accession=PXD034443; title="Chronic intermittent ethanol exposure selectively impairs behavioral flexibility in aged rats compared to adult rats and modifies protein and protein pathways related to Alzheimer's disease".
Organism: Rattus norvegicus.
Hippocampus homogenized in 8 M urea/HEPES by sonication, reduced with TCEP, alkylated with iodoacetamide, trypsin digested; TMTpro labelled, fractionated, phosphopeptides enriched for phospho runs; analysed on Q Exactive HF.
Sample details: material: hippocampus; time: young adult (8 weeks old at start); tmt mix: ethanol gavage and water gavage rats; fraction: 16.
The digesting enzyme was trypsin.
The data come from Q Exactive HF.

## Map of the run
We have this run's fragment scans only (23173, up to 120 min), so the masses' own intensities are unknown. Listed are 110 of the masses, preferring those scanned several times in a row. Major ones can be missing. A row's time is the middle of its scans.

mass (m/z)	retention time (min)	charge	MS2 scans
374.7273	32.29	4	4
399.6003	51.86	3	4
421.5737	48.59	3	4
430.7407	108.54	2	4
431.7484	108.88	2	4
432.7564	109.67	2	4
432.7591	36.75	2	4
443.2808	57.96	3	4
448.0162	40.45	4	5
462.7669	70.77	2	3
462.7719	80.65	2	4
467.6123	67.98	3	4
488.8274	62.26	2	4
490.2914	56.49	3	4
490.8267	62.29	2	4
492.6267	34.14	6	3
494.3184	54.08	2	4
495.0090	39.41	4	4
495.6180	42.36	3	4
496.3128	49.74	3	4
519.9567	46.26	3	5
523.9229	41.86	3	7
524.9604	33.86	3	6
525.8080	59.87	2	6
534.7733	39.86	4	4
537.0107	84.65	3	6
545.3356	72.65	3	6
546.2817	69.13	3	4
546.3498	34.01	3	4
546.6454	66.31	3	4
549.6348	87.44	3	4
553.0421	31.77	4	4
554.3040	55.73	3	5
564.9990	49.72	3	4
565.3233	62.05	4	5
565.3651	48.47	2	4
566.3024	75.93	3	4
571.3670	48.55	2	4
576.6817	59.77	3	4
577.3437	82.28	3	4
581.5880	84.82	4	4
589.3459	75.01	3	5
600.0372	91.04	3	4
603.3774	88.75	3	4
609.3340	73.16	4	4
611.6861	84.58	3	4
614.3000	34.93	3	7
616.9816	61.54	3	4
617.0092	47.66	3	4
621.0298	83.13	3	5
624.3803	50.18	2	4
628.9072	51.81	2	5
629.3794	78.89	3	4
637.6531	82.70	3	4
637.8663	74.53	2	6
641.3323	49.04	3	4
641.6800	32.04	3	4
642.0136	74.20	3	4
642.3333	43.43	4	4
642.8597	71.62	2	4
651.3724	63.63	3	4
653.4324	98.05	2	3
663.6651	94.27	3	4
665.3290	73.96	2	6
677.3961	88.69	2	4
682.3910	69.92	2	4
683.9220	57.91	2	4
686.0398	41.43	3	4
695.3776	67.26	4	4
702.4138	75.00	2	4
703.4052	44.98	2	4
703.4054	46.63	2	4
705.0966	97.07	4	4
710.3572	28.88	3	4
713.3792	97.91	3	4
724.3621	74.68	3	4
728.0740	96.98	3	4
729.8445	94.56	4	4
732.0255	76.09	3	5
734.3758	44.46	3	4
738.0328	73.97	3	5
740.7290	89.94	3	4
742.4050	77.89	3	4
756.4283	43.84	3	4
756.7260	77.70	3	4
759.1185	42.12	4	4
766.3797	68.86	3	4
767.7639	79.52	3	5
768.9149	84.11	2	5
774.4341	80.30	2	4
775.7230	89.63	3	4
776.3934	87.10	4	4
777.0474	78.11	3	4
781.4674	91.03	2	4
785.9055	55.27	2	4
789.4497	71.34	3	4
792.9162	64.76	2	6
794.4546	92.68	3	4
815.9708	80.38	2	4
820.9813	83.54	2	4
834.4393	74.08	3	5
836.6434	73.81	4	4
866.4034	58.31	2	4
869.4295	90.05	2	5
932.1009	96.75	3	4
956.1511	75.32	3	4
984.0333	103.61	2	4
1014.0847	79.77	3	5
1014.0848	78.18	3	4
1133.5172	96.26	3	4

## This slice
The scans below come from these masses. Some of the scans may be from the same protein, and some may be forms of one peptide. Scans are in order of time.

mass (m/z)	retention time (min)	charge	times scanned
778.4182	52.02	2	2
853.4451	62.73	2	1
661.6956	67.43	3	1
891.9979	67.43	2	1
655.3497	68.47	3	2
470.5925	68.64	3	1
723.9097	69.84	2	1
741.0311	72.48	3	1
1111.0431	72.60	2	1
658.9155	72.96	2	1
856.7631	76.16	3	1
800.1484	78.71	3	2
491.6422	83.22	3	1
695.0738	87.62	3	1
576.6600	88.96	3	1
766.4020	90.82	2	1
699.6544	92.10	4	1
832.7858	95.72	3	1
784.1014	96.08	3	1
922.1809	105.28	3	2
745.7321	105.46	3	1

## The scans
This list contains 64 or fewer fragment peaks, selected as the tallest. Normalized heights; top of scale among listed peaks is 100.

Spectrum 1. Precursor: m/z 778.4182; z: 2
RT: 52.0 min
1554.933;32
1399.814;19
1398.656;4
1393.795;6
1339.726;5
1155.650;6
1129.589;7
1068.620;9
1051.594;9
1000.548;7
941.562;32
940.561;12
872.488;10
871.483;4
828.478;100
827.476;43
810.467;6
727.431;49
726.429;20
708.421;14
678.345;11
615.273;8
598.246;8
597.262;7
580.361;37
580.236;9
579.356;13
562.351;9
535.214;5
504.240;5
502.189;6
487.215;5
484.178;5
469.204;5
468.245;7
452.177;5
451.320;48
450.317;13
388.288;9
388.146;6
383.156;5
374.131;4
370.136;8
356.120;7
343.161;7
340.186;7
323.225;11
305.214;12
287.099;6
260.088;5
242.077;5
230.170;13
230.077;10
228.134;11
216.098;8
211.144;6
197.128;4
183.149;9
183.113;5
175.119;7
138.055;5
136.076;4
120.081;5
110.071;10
Top hit: LNDGSQITFEK(+304.21) [very strong, 99%]
What each peak is:
* 451.320 = y1 +K(+304.21)
* 580.361 = y2 +E
* 727.431 = y3 +F
* 828.478 = y4 +T
* 941.562 = y5 +I
* 228.134 = b2 +LN
* 343.161 = b3 +D
* 487.215 = b5 +GS
* 615.273 = b6 +Q
* 562.351 = y2-18
* 810.467 = y4-18
* 383.156 = b4-17
* 469.204 = b5-18
* 597.262 = b6-18
* 598.246 = b6-17
* 216.098 = int SQ
* 230.077 = int ND
* 242.077 = int DGS-18
* 260.088 = int DGS
* 287.099 = int NDG
* 374.131 = int NDGS
* 388.146 = int DGSQ
* 120.081 = Imm-F
* 305.214 = whole tag

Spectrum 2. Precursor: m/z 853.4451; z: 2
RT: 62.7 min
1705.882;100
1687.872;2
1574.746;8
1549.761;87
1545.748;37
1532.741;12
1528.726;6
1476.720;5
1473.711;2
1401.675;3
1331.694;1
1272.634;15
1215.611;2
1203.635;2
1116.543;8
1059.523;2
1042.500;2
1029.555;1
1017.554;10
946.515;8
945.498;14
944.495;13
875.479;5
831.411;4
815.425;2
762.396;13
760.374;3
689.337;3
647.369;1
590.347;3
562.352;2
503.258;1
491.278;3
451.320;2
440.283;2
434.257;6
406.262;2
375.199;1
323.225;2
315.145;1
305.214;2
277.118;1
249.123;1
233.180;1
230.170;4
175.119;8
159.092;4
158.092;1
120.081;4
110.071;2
Top hit: (+304.21)-EGVGDIAAWQAER [very strong, 99%]
What each peak is:
* 175.119 = y1 +R
* 375.199 = y3 +AE
* 503.258 = y4 +Q
* 689.337 = y5 +W
* 760.374 = y6 +A
* 831.411 = y7 +A
* 944.495 = y8 +I
* 1059.523 = y9 +D
* 1116.543 = y10 +G
* 1215.611 = y11 +V
* 1272.634 = y12 +G
* 434.257 = b1 +(+304.21)-E
* 491.278 = b2 +G
* 590.347 = b3 +V
* 647.369 = b4 +G
* 762.396 = b5 +D
* 875.479 = b6 +I
* 946.515 = b7 +A
* 1017.554 = b8 +A
* 1203.635 = b9 +W
* 1331.694 = b10 +Q
* 158.092 = y1-17
* 1042.500 = y9-17
* 406.262 = a1
* 562.352 = a3
* 1705.882 = precursor
* 159.092 = Imm-W
* 305.214 = whole tag
* 945.498 = y8 13C

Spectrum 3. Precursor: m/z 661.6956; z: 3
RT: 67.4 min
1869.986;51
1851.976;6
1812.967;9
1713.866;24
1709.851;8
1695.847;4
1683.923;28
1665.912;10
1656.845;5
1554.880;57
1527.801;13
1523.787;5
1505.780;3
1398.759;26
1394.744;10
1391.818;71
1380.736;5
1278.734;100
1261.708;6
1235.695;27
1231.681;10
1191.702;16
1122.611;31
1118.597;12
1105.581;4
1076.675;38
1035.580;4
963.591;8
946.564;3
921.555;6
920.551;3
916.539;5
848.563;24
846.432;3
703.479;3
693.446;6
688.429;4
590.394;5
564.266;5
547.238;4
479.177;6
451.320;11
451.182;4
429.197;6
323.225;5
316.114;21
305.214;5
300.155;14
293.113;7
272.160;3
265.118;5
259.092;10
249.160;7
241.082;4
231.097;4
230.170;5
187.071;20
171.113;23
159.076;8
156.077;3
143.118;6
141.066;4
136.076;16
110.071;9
Top hit: IGEEYISDLDQLRK(+304.21) [very strong, 99%]
What each peak is:
* 451.320 = y1 +K(+304.21)
* 848.563 = y4 +QLR
* 963.591 = y5 +D
* 1076.675 = y6 +L
* 1191.702 = y7 +D
* 1278.734 = y8 +S
* 1391.818 = y9 +I
* 1554.880 = y10 +Y
* 1683.923 = y11 +E
* 1812.967 = y12 +E
* 1869.986 = y13 +G
* 171.113 = b2 +IG
* 300.155 = b3 +E
* 429.197 = b4 +E
* 590.394 = y2-17
* 703.479 = y3-17
* 946.564 = y5-17
* 1261.708 = y8-17
* 1665.912 = y11-18
* 1851.976 = y13-18
* 143.118 = a2
* 272.160 = a3
* 159.076 = int GE-28
* 187.071 = int GE
* 231.097 = int EE-28
* 241.082 = int EE-18
* 259.092 = int EE
* 265.118 = int EY-28
* 293.113 = int EY
* 316.114 = int GEE
* 479.177 = int GEEY
* 136.076 = Imm-Y
* 305.214 = whole tag

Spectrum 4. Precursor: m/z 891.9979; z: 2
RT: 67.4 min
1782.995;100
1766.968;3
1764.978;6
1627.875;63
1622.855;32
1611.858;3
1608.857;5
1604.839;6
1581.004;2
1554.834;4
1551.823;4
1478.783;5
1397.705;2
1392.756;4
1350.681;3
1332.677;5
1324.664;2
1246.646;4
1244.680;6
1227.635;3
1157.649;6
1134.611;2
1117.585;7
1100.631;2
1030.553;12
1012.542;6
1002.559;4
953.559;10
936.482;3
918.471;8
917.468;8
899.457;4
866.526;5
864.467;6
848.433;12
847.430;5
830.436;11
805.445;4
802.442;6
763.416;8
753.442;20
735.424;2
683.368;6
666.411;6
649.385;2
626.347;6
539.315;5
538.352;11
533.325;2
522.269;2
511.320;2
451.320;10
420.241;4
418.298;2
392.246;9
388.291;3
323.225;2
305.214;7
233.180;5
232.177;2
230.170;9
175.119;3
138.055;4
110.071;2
Top hit: (+304.21)-SFSGFSISQSK(+304.21) [very strong, 99%]
What each peak is:
* 451.320 = y1 +K(+304.21)
* 538.352 = y2 +S
* 666.411 = y3 +Q
* 753.442 = y4 +S
* 866.526 = y5 +I
* 953.559 = y6 +S
* 1100.631 = y7 +F
* 1157.649 = y8 +G
* 1244.680 = y9 +S
* 392.246 = b1 +(+304.21)-S
* 539.315 = b2 +F
* 626.347 = b3 +S
* 683.368 = b4 +G
* 830.436 = b5 +F
* 917.468 = b6 +S
* 1030.553 = b7 +I
* 1117.585 = b8 +S
* 1332.677 = b10 +QS
* 649.385 = y3-17
* 899.457 = b6-18
* 1012.542 = b7-18
* 1227.635 = b9-18
* 511.320 = a2
* 802.442 = a5
* 1002.559 = a7
* 1782.995 = precursor
* 305.214 = whole tag
* 918.471 = b6 13C

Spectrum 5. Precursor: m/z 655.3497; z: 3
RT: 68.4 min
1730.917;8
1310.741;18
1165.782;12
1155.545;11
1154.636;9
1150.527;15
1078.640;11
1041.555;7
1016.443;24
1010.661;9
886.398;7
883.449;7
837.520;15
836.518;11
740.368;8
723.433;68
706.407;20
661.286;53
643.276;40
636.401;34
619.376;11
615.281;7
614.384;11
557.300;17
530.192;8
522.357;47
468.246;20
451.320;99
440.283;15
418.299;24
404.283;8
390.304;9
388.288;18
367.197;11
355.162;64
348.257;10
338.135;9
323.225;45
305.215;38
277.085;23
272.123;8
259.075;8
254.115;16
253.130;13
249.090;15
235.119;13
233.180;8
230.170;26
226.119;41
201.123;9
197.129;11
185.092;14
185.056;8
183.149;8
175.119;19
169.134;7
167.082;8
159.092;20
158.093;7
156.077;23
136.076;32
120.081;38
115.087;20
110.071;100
Top hit: M(+15.99)EPSSLPQEIISNAK(+304.21) [very strong, 99%]
What each peak is:
* 451.320 = y1 +K(+304.21)
* 522.357 = y2 +A
* 636.401 = y3 +N
* 723.433 = y4 +S
* 836.518 = y5 +I
* 1078.640 = y7 +EI
* 277.085 = b2 +M(+15.99)E
* 661.286 = b6
* 886.398 = b8 +PQ
* 619.376 = y3-17
* 706.407 = y4-17
* 259.075 = b2-18
* 530.192 = b5-18
* 643.276 = b6-18
* 249.090 = a2
* 254.115 = int PSS-18
* 272.123 = int PSS
* 355.162 = int PQE
* 468.246 = int LPQE
* 305.215 = whole tag

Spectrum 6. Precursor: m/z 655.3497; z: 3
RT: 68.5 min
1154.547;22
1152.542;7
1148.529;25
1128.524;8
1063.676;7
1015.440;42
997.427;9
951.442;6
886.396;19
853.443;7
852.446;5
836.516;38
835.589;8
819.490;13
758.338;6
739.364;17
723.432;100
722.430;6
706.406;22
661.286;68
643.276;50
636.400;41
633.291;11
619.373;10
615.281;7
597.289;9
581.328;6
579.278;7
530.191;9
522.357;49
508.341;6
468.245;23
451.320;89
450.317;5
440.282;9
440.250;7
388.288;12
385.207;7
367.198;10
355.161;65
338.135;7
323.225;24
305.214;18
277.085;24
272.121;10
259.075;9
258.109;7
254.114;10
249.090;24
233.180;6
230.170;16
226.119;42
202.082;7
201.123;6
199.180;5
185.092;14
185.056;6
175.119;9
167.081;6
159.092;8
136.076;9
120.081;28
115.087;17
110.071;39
Same precursor as scan 5 and at about the same time. Recurring here: that scan's b2, b6, b8, y1, y2, y3, y4 and y5.
Top hit: M(+15.99)EPSSLPQEIISNAK(+304.21) [very strong, 99%]
What each peak is:
* 451.320 = y1 +K(+304.21)
* 522.357 = y2 +A
* 636.400 = y3 +N
* 723.432 = y4 +S
* 836.516 = y5 +I
* 277.085 = b2 +M(+15.99)E
* 661.286 = b6
* 758.338 = b7 +P
* 886.396 = b8 +Q
* 1015.440 = b9 +E
* 1128.524 = b10 +I
* 619.373 = y3-17
* 706.406 = y4-17
* 819.490 = y5-17
* 259.075 = b2-18
* 530.191 = b5-18
* 597.289 = b6-64
* 643.276 = b6-18
* 951.442 = b9-64
* 997.427 = b9-18
* 249.090 = a2
* 633.291 = a6
* 167.081 = int PS-18
* 185.092 = int PS
* 201.123 = int SL
* 202.082 = int SN
* 226.119 = int PQ
* 258.109 = int QE
* 355.161 = int PQE
* 385.207 = int PSSL
* 468.245 = int LPQE
* 581.328 = int PQEII
* 305.214 = whole tag

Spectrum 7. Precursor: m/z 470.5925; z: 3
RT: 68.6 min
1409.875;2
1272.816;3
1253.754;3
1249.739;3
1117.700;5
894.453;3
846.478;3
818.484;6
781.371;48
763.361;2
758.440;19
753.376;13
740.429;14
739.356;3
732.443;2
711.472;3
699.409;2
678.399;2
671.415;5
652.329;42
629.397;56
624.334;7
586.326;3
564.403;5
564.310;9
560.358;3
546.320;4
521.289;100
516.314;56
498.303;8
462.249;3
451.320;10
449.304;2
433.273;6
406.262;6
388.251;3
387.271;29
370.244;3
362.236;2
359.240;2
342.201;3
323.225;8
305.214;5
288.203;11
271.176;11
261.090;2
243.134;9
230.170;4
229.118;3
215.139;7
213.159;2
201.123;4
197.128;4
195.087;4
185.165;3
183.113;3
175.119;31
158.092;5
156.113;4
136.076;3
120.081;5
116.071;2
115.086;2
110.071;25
Top hit: (+304.21)-TDMELEVLR [very strong, 99%]
What each peak is:
* 175.119 = y1 +R
* 288.203 = y2 +L
* 387.271 = y3 +V
* 516.314 = y4 +E
* 629.397 = y5 +L
* 758.440 = y6 +E
* 406.262 = b1 +(+304.21)-T
* 521.289 = b2 +D
* 652.329 = b3 +M
* 781.371 = b4 +E
* 894.453 = b5 +L
* 158.092 = y1-17
* 271.176 = y2-17
* 370.244 = y3-17
* 498.303 = y4-18
* 740.429 = y6-18
* 763.361 = b4-18
* 624.334 = a3
* 753.376 = a4
* 185.165 = int VL-28
* 201.123 = int EV-28
* 213.159 = int VL
* 215.139 = int EL-28
* 229.118 = int EV
* 243.134 = int EL
* 261.090 = int ME
* 342.201 = int LEV
* 305.214 = whole tag

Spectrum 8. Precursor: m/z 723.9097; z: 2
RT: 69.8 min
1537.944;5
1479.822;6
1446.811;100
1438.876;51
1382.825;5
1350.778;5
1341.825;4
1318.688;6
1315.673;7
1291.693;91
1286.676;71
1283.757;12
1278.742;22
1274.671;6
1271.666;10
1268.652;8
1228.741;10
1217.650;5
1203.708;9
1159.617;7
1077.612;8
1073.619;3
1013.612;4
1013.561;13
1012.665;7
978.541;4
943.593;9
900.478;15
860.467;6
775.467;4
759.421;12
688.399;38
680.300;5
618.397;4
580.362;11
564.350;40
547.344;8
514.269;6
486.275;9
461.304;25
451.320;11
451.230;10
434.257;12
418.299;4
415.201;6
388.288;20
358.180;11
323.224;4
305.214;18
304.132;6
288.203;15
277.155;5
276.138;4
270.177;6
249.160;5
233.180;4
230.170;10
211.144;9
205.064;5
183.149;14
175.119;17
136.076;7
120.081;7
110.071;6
Top hit: (+304.21)-ELPDTLGELR [very strong, 99%]
What each peak is:
* 175.119 = y1 +R
* 288.203 = y2 +L
* 688.399 = y6
* 900.478 = y8 +PD
* 1013.561 = y9 +L
* 434.257 = b1 +(+304.21)-E
* 547.344 = b2 +L
* 759.421 = b4 +PD
* 860.467 = b5 +T
* 1159.617 = b8 +LGE
* 1446.811 = precursor
* 305.214 = whole tag

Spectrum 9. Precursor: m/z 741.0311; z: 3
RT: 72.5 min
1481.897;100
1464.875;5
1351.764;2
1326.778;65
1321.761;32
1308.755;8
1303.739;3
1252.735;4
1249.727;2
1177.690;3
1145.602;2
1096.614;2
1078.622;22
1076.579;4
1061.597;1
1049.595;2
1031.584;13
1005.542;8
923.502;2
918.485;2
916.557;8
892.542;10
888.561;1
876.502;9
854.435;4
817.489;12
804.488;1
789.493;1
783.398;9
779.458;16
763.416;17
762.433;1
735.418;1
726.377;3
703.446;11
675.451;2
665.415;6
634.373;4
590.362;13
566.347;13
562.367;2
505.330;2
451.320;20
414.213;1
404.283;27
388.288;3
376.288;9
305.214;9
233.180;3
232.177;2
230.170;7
Top hit: (+304.21)-TVEEIEAC(+57.02)MAGC(+57.02)DK(+304.21) [very strong, 98%]
What each peak is:
* 451.320 = y1 +K(+304.21)
* 566.347 = y2 +D
* 726.377 = y3 +C(+57.02)
* 783.398 = y4 +G
* 854.435 = y5 +A
* 505.330 = b2 +(+304.21)-TV
* 634.373 = b3 +E
* 763.416 = b4 +E
* 876.502 = b5 +I
* 1005.542 = b6 +E
* 1076.579 = b7 +A
* 735.418 = a4
* 305.214 = whole tag
Likely interfering peptide: (+304.21)-VWLNVDK(+304.21) (2+, m/z 741.45): b2 590.362, y3 665.415, b3 703.446, y4 779.458, b4 817.489, y5 892.542, b5 916.557, b6 1031.584, y6 1078.622

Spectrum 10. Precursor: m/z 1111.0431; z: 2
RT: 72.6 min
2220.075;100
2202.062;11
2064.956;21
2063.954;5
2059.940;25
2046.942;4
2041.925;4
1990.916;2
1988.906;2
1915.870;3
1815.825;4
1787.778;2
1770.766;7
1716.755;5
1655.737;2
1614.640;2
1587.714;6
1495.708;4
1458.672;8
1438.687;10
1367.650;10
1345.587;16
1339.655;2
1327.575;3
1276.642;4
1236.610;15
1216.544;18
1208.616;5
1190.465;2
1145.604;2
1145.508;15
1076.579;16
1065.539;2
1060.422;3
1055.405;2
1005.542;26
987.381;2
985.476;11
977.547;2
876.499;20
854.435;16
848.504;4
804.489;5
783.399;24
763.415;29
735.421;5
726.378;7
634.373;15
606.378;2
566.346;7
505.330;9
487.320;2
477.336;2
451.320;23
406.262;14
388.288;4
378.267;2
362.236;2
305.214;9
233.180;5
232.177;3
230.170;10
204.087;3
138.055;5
Same neutral mass as scan 9, at another charge and at about the same time. The peaks in common include scan 9's b5, b6, b7, y1, y2, y3, y4 and y5.
Top hit: (+304.21)-TVEEIEAC(+57.02)MAGC(+57.02)DK(+304.21) [very strong, 99%]
What each peak is:
* 451.320 = y1 +K(+304.21)
* 566.346 = y2 +D
* 726.378 = y3 +C(+57.02)
* 783.399 = y4 +G
* 854.435 = y5 +A
* 985.476 = y6 +M
* 1145.508 = y7 +C(+57.02)
* 1216.544 = y8 +A
* 1345.587 = y9 +E
* 1458.672 = y10 +I
* 1587.714 = y11 +E
* 1716.755 = y12 +E
* 1815.825 = y13 +V
* 406.262 = b1 +(+304.21)-T
* 505.330 = b2 +V
* 634.373 = b3 +E
* 763.415 = b4 +E
* 876.499 = b5 +I
* 1005.542 = b6 +E
* 1076.579 = b7 +A
* 1236.610 = b8 +C(+57.02)
* 1367.650 = b9 +M
* 1438.687 = b10 +A
* 1495.708 = b11 +G
* 1655.737 = b12 +C(+57.02)
* 1770.766 = b13 +D
* 1327.575 = y9-18
* 487.320 = b2-18
* 378.267 = a1
* 477.336 = a2
* 606.378 = a3
* 735.421 = a4
* 848.504 = a5
* 977.547 = a6
* 1208.616 = a8
* 1339.655 = a9
* 305.214 = whole tag

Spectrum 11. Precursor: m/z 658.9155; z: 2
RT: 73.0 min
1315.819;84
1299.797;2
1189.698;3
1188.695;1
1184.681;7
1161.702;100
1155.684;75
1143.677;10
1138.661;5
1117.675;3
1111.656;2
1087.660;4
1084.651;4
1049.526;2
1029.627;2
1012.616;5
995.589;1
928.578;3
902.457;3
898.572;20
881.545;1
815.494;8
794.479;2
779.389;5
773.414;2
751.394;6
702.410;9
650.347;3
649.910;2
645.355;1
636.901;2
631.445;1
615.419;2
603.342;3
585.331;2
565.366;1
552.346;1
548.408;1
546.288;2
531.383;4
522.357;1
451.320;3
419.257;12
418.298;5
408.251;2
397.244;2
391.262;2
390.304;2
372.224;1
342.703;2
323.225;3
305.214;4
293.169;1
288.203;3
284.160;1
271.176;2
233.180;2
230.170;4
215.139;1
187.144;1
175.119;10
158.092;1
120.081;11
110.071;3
Top hit: (+304.21)-NPSVLLTLR [very strong, 99%]
What each peak is:
* 175.119 = y1 +R
* 288.203 = y2 +L
* 615.419 = y5 +LLT
* 898.572 = y8 +PSV
* 419.257 = b1 +(+304.21)-N
* 603.342 = b3 +PS
* 702.410 = b4 +V
* 815.494 = b5 +L
* 928.578 = b6 +L
* 1029.627 = b7 +T
* 158.092 = y1-17
* 271.176 = y2-17
* 372.224 = y3-17
* 881.545 = y8-17
* 585.331 = b3-18
* 391.262 = a1
* 649.910 = precursor-18(2+)
* 305.214 = whole tag

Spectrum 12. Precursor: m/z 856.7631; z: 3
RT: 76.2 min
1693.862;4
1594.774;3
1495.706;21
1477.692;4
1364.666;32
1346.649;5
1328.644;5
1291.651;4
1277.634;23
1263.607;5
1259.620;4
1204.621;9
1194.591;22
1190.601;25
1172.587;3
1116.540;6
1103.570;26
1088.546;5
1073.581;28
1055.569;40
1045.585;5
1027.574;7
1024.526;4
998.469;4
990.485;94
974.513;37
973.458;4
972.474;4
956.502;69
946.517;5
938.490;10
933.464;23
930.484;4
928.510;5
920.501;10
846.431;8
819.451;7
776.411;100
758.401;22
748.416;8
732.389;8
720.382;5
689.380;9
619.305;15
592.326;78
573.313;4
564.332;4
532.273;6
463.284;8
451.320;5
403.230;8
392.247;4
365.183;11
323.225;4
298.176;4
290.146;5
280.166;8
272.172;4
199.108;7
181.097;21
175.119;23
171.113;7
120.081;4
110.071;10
Top hit: (+304.21)-SAEPSPTVMSSSLGSNLSELDR [very strong, 99%]
What each peak is:
* 175.119 = y1 +R
* 290.146 = y2 +D
* 403.230 = y3 +L
* 532.273 = y4 +E
* 619.305 = y5 +S
* 732.389 = y6 +L
* 846.431 = y7 +N
* 933.464 = y8 +S
* 990.485 = y9 +G
* 1103.570 = y10 +L
* 1190.601 = y11 +S
* 1277.634 = y12 +S
* 1364.666 = y13 +S
* 1495.706 = y14 +M
* 1594.774 = y15 +V
* 392.247 = b1 +(+304.21)-S
* 463.284 = b2 +A
* 592.326 = b3 +E
* 689.380 = b4 +P
* 776.411 = b5 +S
* 974.513 = b7 +PT
* 1073.581 = b8 +V
* 1204.621 = b9 +M
* 1291.651 = b10 +S
* 972.474 = y9-18
* 973.458 = y9-17
* 1172.587 = y11-18
* 1259.620 = y12-18
* 1346.649 = y13-18
* 1477.692 = y14-18
* 758.401 = b5-18
* 956.502 = b7-18
* 1055.569 = b8-18
* 564.332 = a3
* 748.416 = a5
* 946.517 = a7
* 1045.585 = a8
* 171.113 = int LG
* 181.097 = int PT-18
* 199.108 = int PT
* 280.166 = int PTV-18
* 298.176 = int PTV

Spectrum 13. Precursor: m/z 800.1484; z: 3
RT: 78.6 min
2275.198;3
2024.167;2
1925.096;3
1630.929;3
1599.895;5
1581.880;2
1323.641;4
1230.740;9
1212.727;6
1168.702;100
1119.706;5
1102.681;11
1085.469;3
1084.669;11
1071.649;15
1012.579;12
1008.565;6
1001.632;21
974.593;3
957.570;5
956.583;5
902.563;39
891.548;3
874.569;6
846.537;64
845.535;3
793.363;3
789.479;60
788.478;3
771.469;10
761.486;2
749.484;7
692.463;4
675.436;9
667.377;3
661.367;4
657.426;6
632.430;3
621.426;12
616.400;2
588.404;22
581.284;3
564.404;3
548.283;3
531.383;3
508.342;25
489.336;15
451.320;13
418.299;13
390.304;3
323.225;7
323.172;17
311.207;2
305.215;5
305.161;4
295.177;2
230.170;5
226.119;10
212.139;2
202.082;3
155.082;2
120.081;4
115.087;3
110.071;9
Top hit: (+304.21)-IAVSNIVTQPPQPGAIGK(+304.21) [very strong, 99%]
What each peak is:
* 451.320 = y1 +K(+304.21)
* 508.342 = y2 +G
* 621.426 = y3 +I
* 692.463 = y4 +A
* 749.484 = y5 +G
* 846.537 = y6 +P
* 974.593 = y7 +Q
* 1071.649 = y8 +P
* 1168.702 = y9 +P
* 418.299 = b1 +(+304.21)-I
* 489.336 = b2 +A
* 588.404 = b3 +V
* 675.436 = b4 +S
* 789.479 = b5 +N
* 902.563 = b6 +I
* 1001.632 = b7 +V
* 1102.681 = b8 +T
* 1230.740 = b9 +Q
* 957.570 = y7-17
* 657.426 = b4-18
* 771.469 = b5-18
* 1084.669 = b8-18
* 1212.727 = b9-18
* 390.304 = a1
* 761.486 = a5
* 874.569 = a6
* 155.082 = int PG
* 202.082 = int SN
* 226.119 = int QP
* 323.172 = int QPP
* 548.283 = int PPQPGA
* 305.215 = whole tag

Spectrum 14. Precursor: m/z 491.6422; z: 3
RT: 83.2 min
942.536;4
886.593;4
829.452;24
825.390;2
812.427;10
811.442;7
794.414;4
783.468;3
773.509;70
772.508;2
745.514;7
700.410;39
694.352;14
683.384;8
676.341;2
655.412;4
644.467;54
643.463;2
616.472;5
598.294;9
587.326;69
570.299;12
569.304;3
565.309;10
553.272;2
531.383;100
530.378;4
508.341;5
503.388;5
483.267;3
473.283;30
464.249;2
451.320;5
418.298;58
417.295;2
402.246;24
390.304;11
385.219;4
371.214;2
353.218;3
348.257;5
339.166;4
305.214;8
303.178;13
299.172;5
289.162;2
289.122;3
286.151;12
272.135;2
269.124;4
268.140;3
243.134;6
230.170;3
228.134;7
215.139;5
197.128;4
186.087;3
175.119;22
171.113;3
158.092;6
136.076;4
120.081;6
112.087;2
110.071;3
Top hit: (+304.21)-LLLELNAVQR [very strong, 99%]
What each peak is:
* 175.119 = y1 +R
* 303.178 = y2 +Q
* 402.246 = y3 +V
* 473.283 = y4 +A
* 587.326 = y5 +N
* 700.410 = y6 +L
* 829.452 = y7 +E
* 942.536 = y8 +L
* 418.298 = b1 +(+304.21)-L
* 531.383 = b2 +L
* 644.467 = b3 +L
* 773.509 = b4 +E
* 886.593 = b5 +L
* 158.092 = y1-17
* 286.151 = y2-17
* 385.219 = y3-17
* 570.299 = y5-17
* 683.384 = y6-17
* 811.442 = y7-18
* 812.427 = y7-17
* 390.304 = a1
* 503.388 = a2
* 616.472 = a3
* 745.514 = a4
* 171.113 = int AV
* 186.087 = int NA
* 215.139 = int LE-28
* 228.134 = int LN
* 243.134 = int LE
* 299.172 = int LNA
* 112.087 = Imm-R-17
* 305.214 = whole tag

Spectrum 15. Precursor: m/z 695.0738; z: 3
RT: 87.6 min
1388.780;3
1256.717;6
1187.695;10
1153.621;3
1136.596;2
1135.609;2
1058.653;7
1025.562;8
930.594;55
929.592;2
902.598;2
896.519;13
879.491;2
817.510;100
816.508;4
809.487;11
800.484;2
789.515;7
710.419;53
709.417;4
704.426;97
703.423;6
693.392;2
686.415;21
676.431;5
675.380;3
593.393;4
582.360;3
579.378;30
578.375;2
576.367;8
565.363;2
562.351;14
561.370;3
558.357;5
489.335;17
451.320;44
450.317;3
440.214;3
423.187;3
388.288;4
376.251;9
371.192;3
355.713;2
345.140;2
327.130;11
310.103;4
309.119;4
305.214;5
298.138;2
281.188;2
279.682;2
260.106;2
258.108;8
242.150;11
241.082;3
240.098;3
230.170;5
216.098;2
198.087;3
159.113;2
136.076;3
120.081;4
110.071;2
Top hit: (+304.21)-AISQILQESVMQK(+304.21) [very strong, 99%]
What each peak is:
* 451.320 = y1 +K(+304.21)
* 579.378 = y2 +Q
* 710.419 = y3 +M
* 355.713 = y3(2+)
* 809.487 = y4 +V
* 896.519 = y5 +S
* 1025.562 = y6 +E
* 1153.621 = y7 +Q
* 376.251 = b1 +(+304.21)-A
* 489.335 = b2 +I
* 576.367 = b3 +S
* 704.426 = b4 +Q
* 817.510 = b5 +I
* 930.594 = b6 +L
* 1058.653 = b7 +Q
* 1187.695 = b8 +E
* 561.370 = y2-18
* 562.351 = y2-17
* 693.392 = y3-17
* 879.491 = y5-17
* 1135.609 = y7-18
* 1136.596 = y7-17
* 558.357 = b3-18
* 686.415 = b4-18
* 800.484 = b5-17
* 1256.717 = b9-18
* 676.431 = a4
* 789.515 = a5
* 902.598 = a6
* 198.087 = int SQ-18
* 216.098 = int SQ
* 240.098 = int QE-18
* 242.150 = int QI
* 258.108 = int QE
* 260.106 = int MQ
* 327.130 = int QES-18
* 345.140 = int QES
* 371.192 = int LQE
* 305.214 = whole tag

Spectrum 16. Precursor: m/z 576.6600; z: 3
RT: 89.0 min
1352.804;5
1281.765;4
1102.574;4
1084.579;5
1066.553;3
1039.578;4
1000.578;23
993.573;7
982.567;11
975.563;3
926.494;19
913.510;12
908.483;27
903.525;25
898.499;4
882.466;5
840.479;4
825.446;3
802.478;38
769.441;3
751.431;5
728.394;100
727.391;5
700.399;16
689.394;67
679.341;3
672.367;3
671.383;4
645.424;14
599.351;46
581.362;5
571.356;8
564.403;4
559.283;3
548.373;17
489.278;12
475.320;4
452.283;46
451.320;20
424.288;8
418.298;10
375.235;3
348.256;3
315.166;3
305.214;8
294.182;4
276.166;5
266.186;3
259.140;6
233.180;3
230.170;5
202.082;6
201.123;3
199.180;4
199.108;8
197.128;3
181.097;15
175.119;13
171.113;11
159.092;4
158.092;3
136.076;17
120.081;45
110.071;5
Top hit: (+304.21)-FFEPTLLSNVTR [very strong, 99%]
What each peak is:
* 175.119 = y1 +R
* 276.166 = y2 +T
* 375.235 = y3 +V
* 489.278 = y4 +N
* 689.394 = y6 +LS
* 802.478 = y7 +L
* 903.525 = y8 +T
* 1000.578 = y9 +P
* 452.283 = b1 +(+304.21)-F
* 599.351 = b2 +F
* 728.394 = b3 +E
* 825.446 = b4 +P
* 926.494 = b5 +T
* 1039.578 = b6 +L
* 158.092 = y1-17
* 259.140 = y2-17
* 559.283 = y5-17
* 671.383 = y6-18
* 672.367 = y6-17
* 982.567 = y9-18
* 908.483 = b5-18
* 424.288 = a1
* 571.356 = a2
* 700.399 = a3
* 898.499 = a5
* 171.113 = int PT-28
* 181.097 = int PT-18
* 199.108 = int PT
* 201.123 = int LS
* 202.082 = int SN
* 315.166 = int LSN
* 120.081 = Imm-F
* 305.214 = whole tag

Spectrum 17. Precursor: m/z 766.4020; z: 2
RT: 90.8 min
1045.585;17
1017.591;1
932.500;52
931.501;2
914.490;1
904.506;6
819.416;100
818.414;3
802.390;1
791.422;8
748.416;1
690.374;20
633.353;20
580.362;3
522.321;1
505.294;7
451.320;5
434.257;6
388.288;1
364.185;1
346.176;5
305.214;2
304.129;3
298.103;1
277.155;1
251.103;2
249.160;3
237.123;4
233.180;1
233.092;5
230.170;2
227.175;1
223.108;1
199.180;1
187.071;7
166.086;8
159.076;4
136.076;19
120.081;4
Top hit: (+304.21)-EAQGEILYSAF [very strong, 99%]
What each peak is:
* 166.086 = y1 +F
* 237.123 = y2 +A
* 434.257 = b1 +(+304.21)-E
* 505.294 = b2 +A
* 633.353 = b3 +Q
* 690.374 = b4 +G
* 819.416 = b5 +E
* 932.500 = b6 +I
* 1045.585 = b7 +L
* 802.390 = b5-17
* 914.490 = b6-18
* 791.422 = a5
* 904.506 = a6
* 1017.591 = a7
* 159.076 = int SA
* 187.071 = int GE
* 199.180 = int IL-28
* 223.108 = int YS-28
* 227.175 = int IL
* 233.092 = int YS-18
* 249.160 = int LY-28
* 251.103 = int YS
* 277.155 = int LY
* 346.176 = int LYS-18
* 364.185 = int LYS
* 120.081 = Imm-F
* 136.076 = Imm-Y
* 305.214 = whole tag

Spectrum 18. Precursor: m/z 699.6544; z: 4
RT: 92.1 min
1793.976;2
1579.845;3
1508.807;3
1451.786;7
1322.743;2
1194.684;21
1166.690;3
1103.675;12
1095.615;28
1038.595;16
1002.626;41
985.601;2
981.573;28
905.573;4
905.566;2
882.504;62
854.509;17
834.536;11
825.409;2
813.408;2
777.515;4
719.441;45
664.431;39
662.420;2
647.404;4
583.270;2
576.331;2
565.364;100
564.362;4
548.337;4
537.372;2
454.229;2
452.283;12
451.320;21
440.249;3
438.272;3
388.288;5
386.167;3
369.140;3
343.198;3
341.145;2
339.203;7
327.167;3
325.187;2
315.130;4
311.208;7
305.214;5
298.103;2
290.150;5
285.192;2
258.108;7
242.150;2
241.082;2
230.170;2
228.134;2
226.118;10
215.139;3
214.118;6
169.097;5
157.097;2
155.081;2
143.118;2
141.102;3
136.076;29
Top hit: (+304.21)-FLPGYVGGVQEGAITPAGIVNK(+304.21) [very strong, 99%]
What each peak is:
* 451.320 = y1 +K(+304.21)
* 664.431 = y3 +VN
* 777.515 = y4 +I
* 834.536 = y5 +G
* 905.573 = y6 +A
* 1002.626 = y7 +P
* 1103.675 = y8 +T
* 452.283 = b1 +(+304.21)-F
* 565.364 = b2 +L
* 662.420 = b3 +P
* 719.441 = b4 +G
* 882.504 = b5 +Y
* 981.573 = b6 +V
* 1038.595 = b7 +G
* 1095.615 = b8 +G
* 1194.684 = b9 +V
* 1322.743 = b10 +Q
* 1451.786 = b11 +E
* 1508.807 = b12 +G
* 1579.845 = b13 +A
* 1793.976 = b15 +IT
* 548.337 = y2-17
* 647.404 = y3-17
* 985.601 = y7-17
* 537.372 = a2
* 854.509 = a5
* 1166.690 = a9
* 141.102 = int PA-28
* 155.081 = int PG
* 157.097 = int VG
* 169.097 = int PA
* 214.118 = int VN
* 215.139 = int IT
* 226.118 = int PAG
* 228.134 = int VQ
* 242.150 = int GAI
* 258.108 = int QE
* 315.130 = int QEG
* 327.167 = int TPAG
* 339.203 = int PAGI
* 343.198 = int GAIT
* 386.167 = int QEGA
* 438.272 = int PAGIV
* 136.076 = Imm-Y
* 305.214 = whole tag

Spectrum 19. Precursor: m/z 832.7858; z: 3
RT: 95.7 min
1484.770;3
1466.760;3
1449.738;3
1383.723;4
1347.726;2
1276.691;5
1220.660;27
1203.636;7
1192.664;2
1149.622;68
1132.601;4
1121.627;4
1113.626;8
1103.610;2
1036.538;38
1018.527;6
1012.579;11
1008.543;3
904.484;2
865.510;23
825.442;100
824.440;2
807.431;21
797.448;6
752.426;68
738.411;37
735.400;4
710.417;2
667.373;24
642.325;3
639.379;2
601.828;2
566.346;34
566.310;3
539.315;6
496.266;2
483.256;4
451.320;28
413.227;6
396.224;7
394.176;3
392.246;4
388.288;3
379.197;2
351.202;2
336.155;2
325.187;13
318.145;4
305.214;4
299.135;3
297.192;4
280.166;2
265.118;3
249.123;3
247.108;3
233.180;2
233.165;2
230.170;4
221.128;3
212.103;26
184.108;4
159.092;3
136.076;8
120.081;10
Top hit: (+304.21)-SFQASPNLAYTFIWDK(+304.21) [very strong, 99%]
What each peak is:
* 451.320 = y1 +K(+304.21)
* 566.346 = y2 +D
* 752.426 = y3 +W
* 865.510 = y4 +I
* 1012.579 = y5 +F
* 1113.626 = y6 +T
* 1276.691 = y7 +Y
* 1347.726 = y8 +A
* 392.246 = b1 +(+304.21)-S
* 539.315 = b2 +F
* 667.373 = b3 +Q
* 738.411 = b4 +A
* 825.442 = b5 +S
* 1036.538 = b7 +PN
* 1149.622 = b8 +L
* 1220.660 = b9 +A
* 1383.723 = b10 +Y
* 1484.770 = b11 +T
* 735.400 = y3-17
* 807.431 = b5-18
* 904.484 = b6-18
* 1018.527 = b7-18
* 1132.601 = b8-17
* 1203.636 = b9-17
* 1466.760 = b11-18
* 639.379 = a3
* 710.417 = a4
* 797.448 = a5
* 1008.543 = a7
* 1121.627 = a8
* 1192.664 = a9
* 184.108 = int PN-28
* 212.103 = int PN
* 221.128 = int TF-28
* 247.108 = int YT-18
* 249.123 = int TF
* 265.118 = int YT
* 299.135 = int SPN
* 318.145 = int AYT-18
* 325.187 = int PNL
* 336.155 = int AYT
* 396.224 = int PNLA
* 120.081 = Imm-F
* 136.076 = Imm-Y
* 159.092 = Imm-W
* 305.214 = whole tag

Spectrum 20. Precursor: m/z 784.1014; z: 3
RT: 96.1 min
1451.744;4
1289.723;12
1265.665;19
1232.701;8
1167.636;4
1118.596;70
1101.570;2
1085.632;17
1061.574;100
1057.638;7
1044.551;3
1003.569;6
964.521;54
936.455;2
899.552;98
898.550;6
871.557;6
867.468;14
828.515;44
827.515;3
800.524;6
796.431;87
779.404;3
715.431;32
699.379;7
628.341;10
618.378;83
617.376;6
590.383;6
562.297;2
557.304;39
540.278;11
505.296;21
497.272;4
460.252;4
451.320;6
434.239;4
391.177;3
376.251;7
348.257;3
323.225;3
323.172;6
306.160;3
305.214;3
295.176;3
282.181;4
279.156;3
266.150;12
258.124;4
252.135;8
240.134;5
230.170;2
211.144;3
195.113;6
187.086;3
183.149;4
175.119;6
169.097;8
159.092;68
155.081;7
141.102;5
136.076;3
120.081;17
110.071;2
Top hit: (+304.21)-AELPLAWFGPPAPAAPPSTR [very strong, 99%]
What each peak is:
* 175.119 = y1 +R
* 460.252 = y4 +PST
* 557.304 = y5 +P
* 279.156 = y5(2+)
* 628.341 = y6 +A
* 699.379 = y7 +A
* 796.431 = y8 +P
* 867.468 = y9 +A
* 434.239 = y9(2+)
* 964.521 = y10 +P
* 1061.574 = y11 +P
* 1118.596 = y12 +G
* 1265.665 = y13 +F
* 1451.744 = y14 +W
* 376.251 = b1 +(+304.21)-A
* 505.296 = b2 +E
* 618.378 = b3 +L
* 715.431 = b4 +P
* 828.515 = b5 +L
* 899.552 = b6 +A
* 1085.632 = b7 +W
* 1232.701 = b8 +F
* 1289.723 = b9 +G
* 540.278 = y5-17
* 306.160 = y6-17(2+)
* 779.404 = y8-17
* 1044.551 = y11-17
* 1101.570 = y12-17
* 348.257 = a1
* 590.383 = a3
* 800.524 = a5
* 871.557 = a6
* 1057.638 = a7
* 141.102 = int PA-28
* 155.081 = int GP
* 169.097 = int PA
* 183.149 = int LP-28
* 195.113 = int PP
* 211.144 = int LP
* 240.134 = int APA
* 252.135 = int GPP
* 258.124 = int AW
* 266.150 = int PPA
* 282.181 = int PLA
* 323.172 = int GPPA
* 391.177 = int WFG
* 120.081 = Imm-F
* 159.092 = Imm-W
* 305.214 = whole tag

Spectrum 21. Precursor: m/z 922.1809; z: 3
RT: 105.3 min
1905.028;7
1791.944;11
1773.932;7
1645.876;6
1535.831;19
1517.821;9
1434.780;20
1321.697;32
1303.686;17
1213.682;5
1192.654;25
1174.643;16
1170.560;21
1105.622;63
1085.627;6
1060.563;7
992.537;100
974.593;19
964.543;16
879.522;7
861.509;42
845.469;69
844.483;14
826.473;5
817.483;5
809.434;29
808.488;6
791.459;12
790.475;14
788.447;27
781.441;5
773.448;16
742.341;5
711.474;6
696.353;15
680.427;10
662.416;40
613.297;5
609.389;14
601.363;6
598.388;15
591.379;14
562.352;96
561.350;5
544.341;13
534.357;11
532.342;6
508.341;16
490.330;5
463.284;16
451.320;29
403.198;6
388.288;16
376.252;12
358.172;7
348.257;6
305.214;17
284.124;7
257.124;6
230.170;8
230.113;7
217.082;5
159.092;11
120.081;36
Top hit: no peptide assigned

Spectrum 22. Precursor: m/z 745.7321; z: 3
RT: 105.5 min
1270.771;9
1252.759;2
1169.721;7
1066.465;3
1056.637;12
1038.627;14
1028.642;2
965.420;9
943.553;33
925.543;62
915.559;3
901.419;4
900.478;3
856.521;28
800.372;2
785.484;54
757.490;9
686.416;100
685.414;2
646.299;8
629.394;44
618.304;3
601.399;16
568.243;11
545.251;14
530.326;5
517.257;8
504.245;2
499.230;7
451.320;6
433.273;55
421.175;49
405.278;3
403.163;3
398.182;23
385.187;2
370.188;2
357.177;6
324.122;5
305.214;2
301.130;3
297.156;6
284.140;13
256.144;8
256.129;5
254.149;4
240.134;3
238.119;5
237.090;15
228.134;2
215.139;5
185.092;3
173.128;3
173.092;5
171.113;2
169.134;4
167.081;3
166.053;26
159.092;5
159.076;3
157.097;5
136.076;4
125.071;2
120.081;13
Top hit: (+304.21)-QPVGVASIITPWNFPSAM(+15.99) [very strong, 99%]
What each peak is:
* 166.053 = y1 +M(+15.99)
* 237.090 = y2 +A
* 324.122 = y3 +S
* 421.175 = y4 +P
* 568.243 = y5 +F
* 965.420 = y8 +PWN
* 1066.465 = y9 +T
* 433.273 = b1 +(+304.21)-Q
* 530.326 = b2 +P
* 629.394 = b3 +V
* 686.416 = b4 +G
* 785.484 = b5 +V
* 856.521 = b6 +A
* 943.553 = b7 +S
* 1056.637 = b8 +I
* 1169.721 = b9 +I
* 1270.771 = b10 +T
* 173.092 = y2-64
* 357.177 = y4-64
* 403.163 = y4-18
* 504.245 = y5-64
* 901.419 = y8-64
* 925.543 = b7-18
* 1038.627 = b8-18
* 1252.759 = b10-18
* 405.278 = a1
* 601.399 = a3
* 757.490 = a5
* 915.559 = a7
* 1028.642 = a8
* 157.097 = int VG
* 159.076 = int AS
* 167.081 = int PS-18
* 171.113 = int VA
* 185.092 = int PS
* 215.139 = int IT
* 228.134 = int GVA
* 238.119 = int PSA-18
* 254.149 = int PVG
* 256.129 = int PSA
* 256.144 = int PW-28
* 284.140 = int PW
* 301.130 = int WN
* 385.187 = int TPW
* 398.182 = int PWN
* 499.230 = int TPWN
* 545.251 = int PWNF
* 120.081 = Imm-F
* 159.092 = Imm-W
* 305.214 = whole tag

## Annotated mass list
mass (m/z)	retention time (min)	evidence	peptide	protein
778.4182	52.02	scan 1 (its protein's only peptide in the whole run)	LNDGSQITFEK(+304.21)	Aifm1 (rests on one peptide)
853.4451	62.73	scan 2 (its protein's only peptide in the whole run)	(+304.21)-EGVGDIAAWQAER	Selenoo (rests on one peptide)
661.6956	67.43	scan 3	IGEEYISDLDQLRK(+304.21)	Pygm
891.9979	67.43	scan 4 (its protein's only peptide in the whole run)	(+304.21)-SFSGFSISQSK(+304.21)	Kcnq2 (rests on one peptide)
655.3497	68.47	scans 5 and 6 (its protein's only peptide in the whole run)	M(+15.99)EPSSLPQEIISNAK(+304.21)	Cacna1e (rests on one peptide)
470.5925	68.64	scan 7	(+304.21)-TDMELEVLR	Pepd
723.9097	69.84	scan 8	(+304.21)-ELPDTLGELR	Lrsam1
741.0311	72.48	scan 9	(+304.21)-TVEEIEAC(+57.02)MAGC(+57.02)DK(+304.21)	Pepd
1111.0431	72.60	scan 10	(+304.21)-TVEEIEAC(+57.02)MAGC(+57.02)DK(+304.21)	Pepd
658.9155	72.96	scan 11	(+304.21)-NPSVLLTLR	Pepd
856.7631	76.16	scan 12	(+304.21)-SAEPSPTVMSSSLGSNLSELDR	Pxn
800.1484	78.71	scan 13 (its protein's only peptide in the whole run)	(+304.21)-IAVSNIVTQPPQPGAIGK(+304.21)	Trappc8 (rests on one peptide)
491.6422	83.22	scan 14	(+304.21)-LLLELNAVQR	Pxn
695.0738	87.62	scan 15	(+304.21)-AISQILQESVMQK(+304.21)	Lrsam1
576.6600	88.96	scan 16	(+304.21)-FFEPTLLSNVTR	Aldh5a1
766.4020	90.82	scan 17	(+304.21)-EAQGEILYSAF	Aldh5a1
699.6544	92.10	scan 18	(+304.21)-FLPGYVGGVQEGAITPAGIVNK(+304.21)	Dhcr7
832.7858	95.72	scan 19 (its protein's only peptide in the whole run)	(+304.21)-SFQASPNLAYTFIWDK(+304.21)	Tenm2 (rests on one peptide)
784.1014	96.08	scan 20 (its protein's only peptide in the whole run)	(+304.21)-AELPLAWFGPPAPAAPPSTR	Tmem132e (rests on one peptide)
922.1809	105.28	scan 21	no label	-
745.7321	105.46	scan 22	(+304.21)-QPVGVASIITPWNFPSAM(+15.99)	Aldh5a1

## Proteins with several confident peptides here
- Scans 7, 9, 10 and 11: 3 peptides of Xaa-Pro dipeptidase (Pepd, Q5I0D7). These scans cover residues 140-148, 188-196 and 471-484 of its 492 residues.
- Scans 8 and 15: 2 peptides of E3 ubiquitin-protein ligase LRSAM1 (Lrsam1, A0A8I6AEY5). These scans cover residues 141-150 and 442-454 of its 727 residues.
- Scans 12 and 14: 2 peptides of Paxillin (Pxn, Q66H76). These scans cover residues 126-157 of its 586 residues.
- Scans 16, 17 and 22: 3 peptides of Succinate-semialdehyde dehydrogenase, mitochondrial (Aldh5a1, P51650). These scans cover residues 140-150, 181-198 and 407-418 of its 523 residues.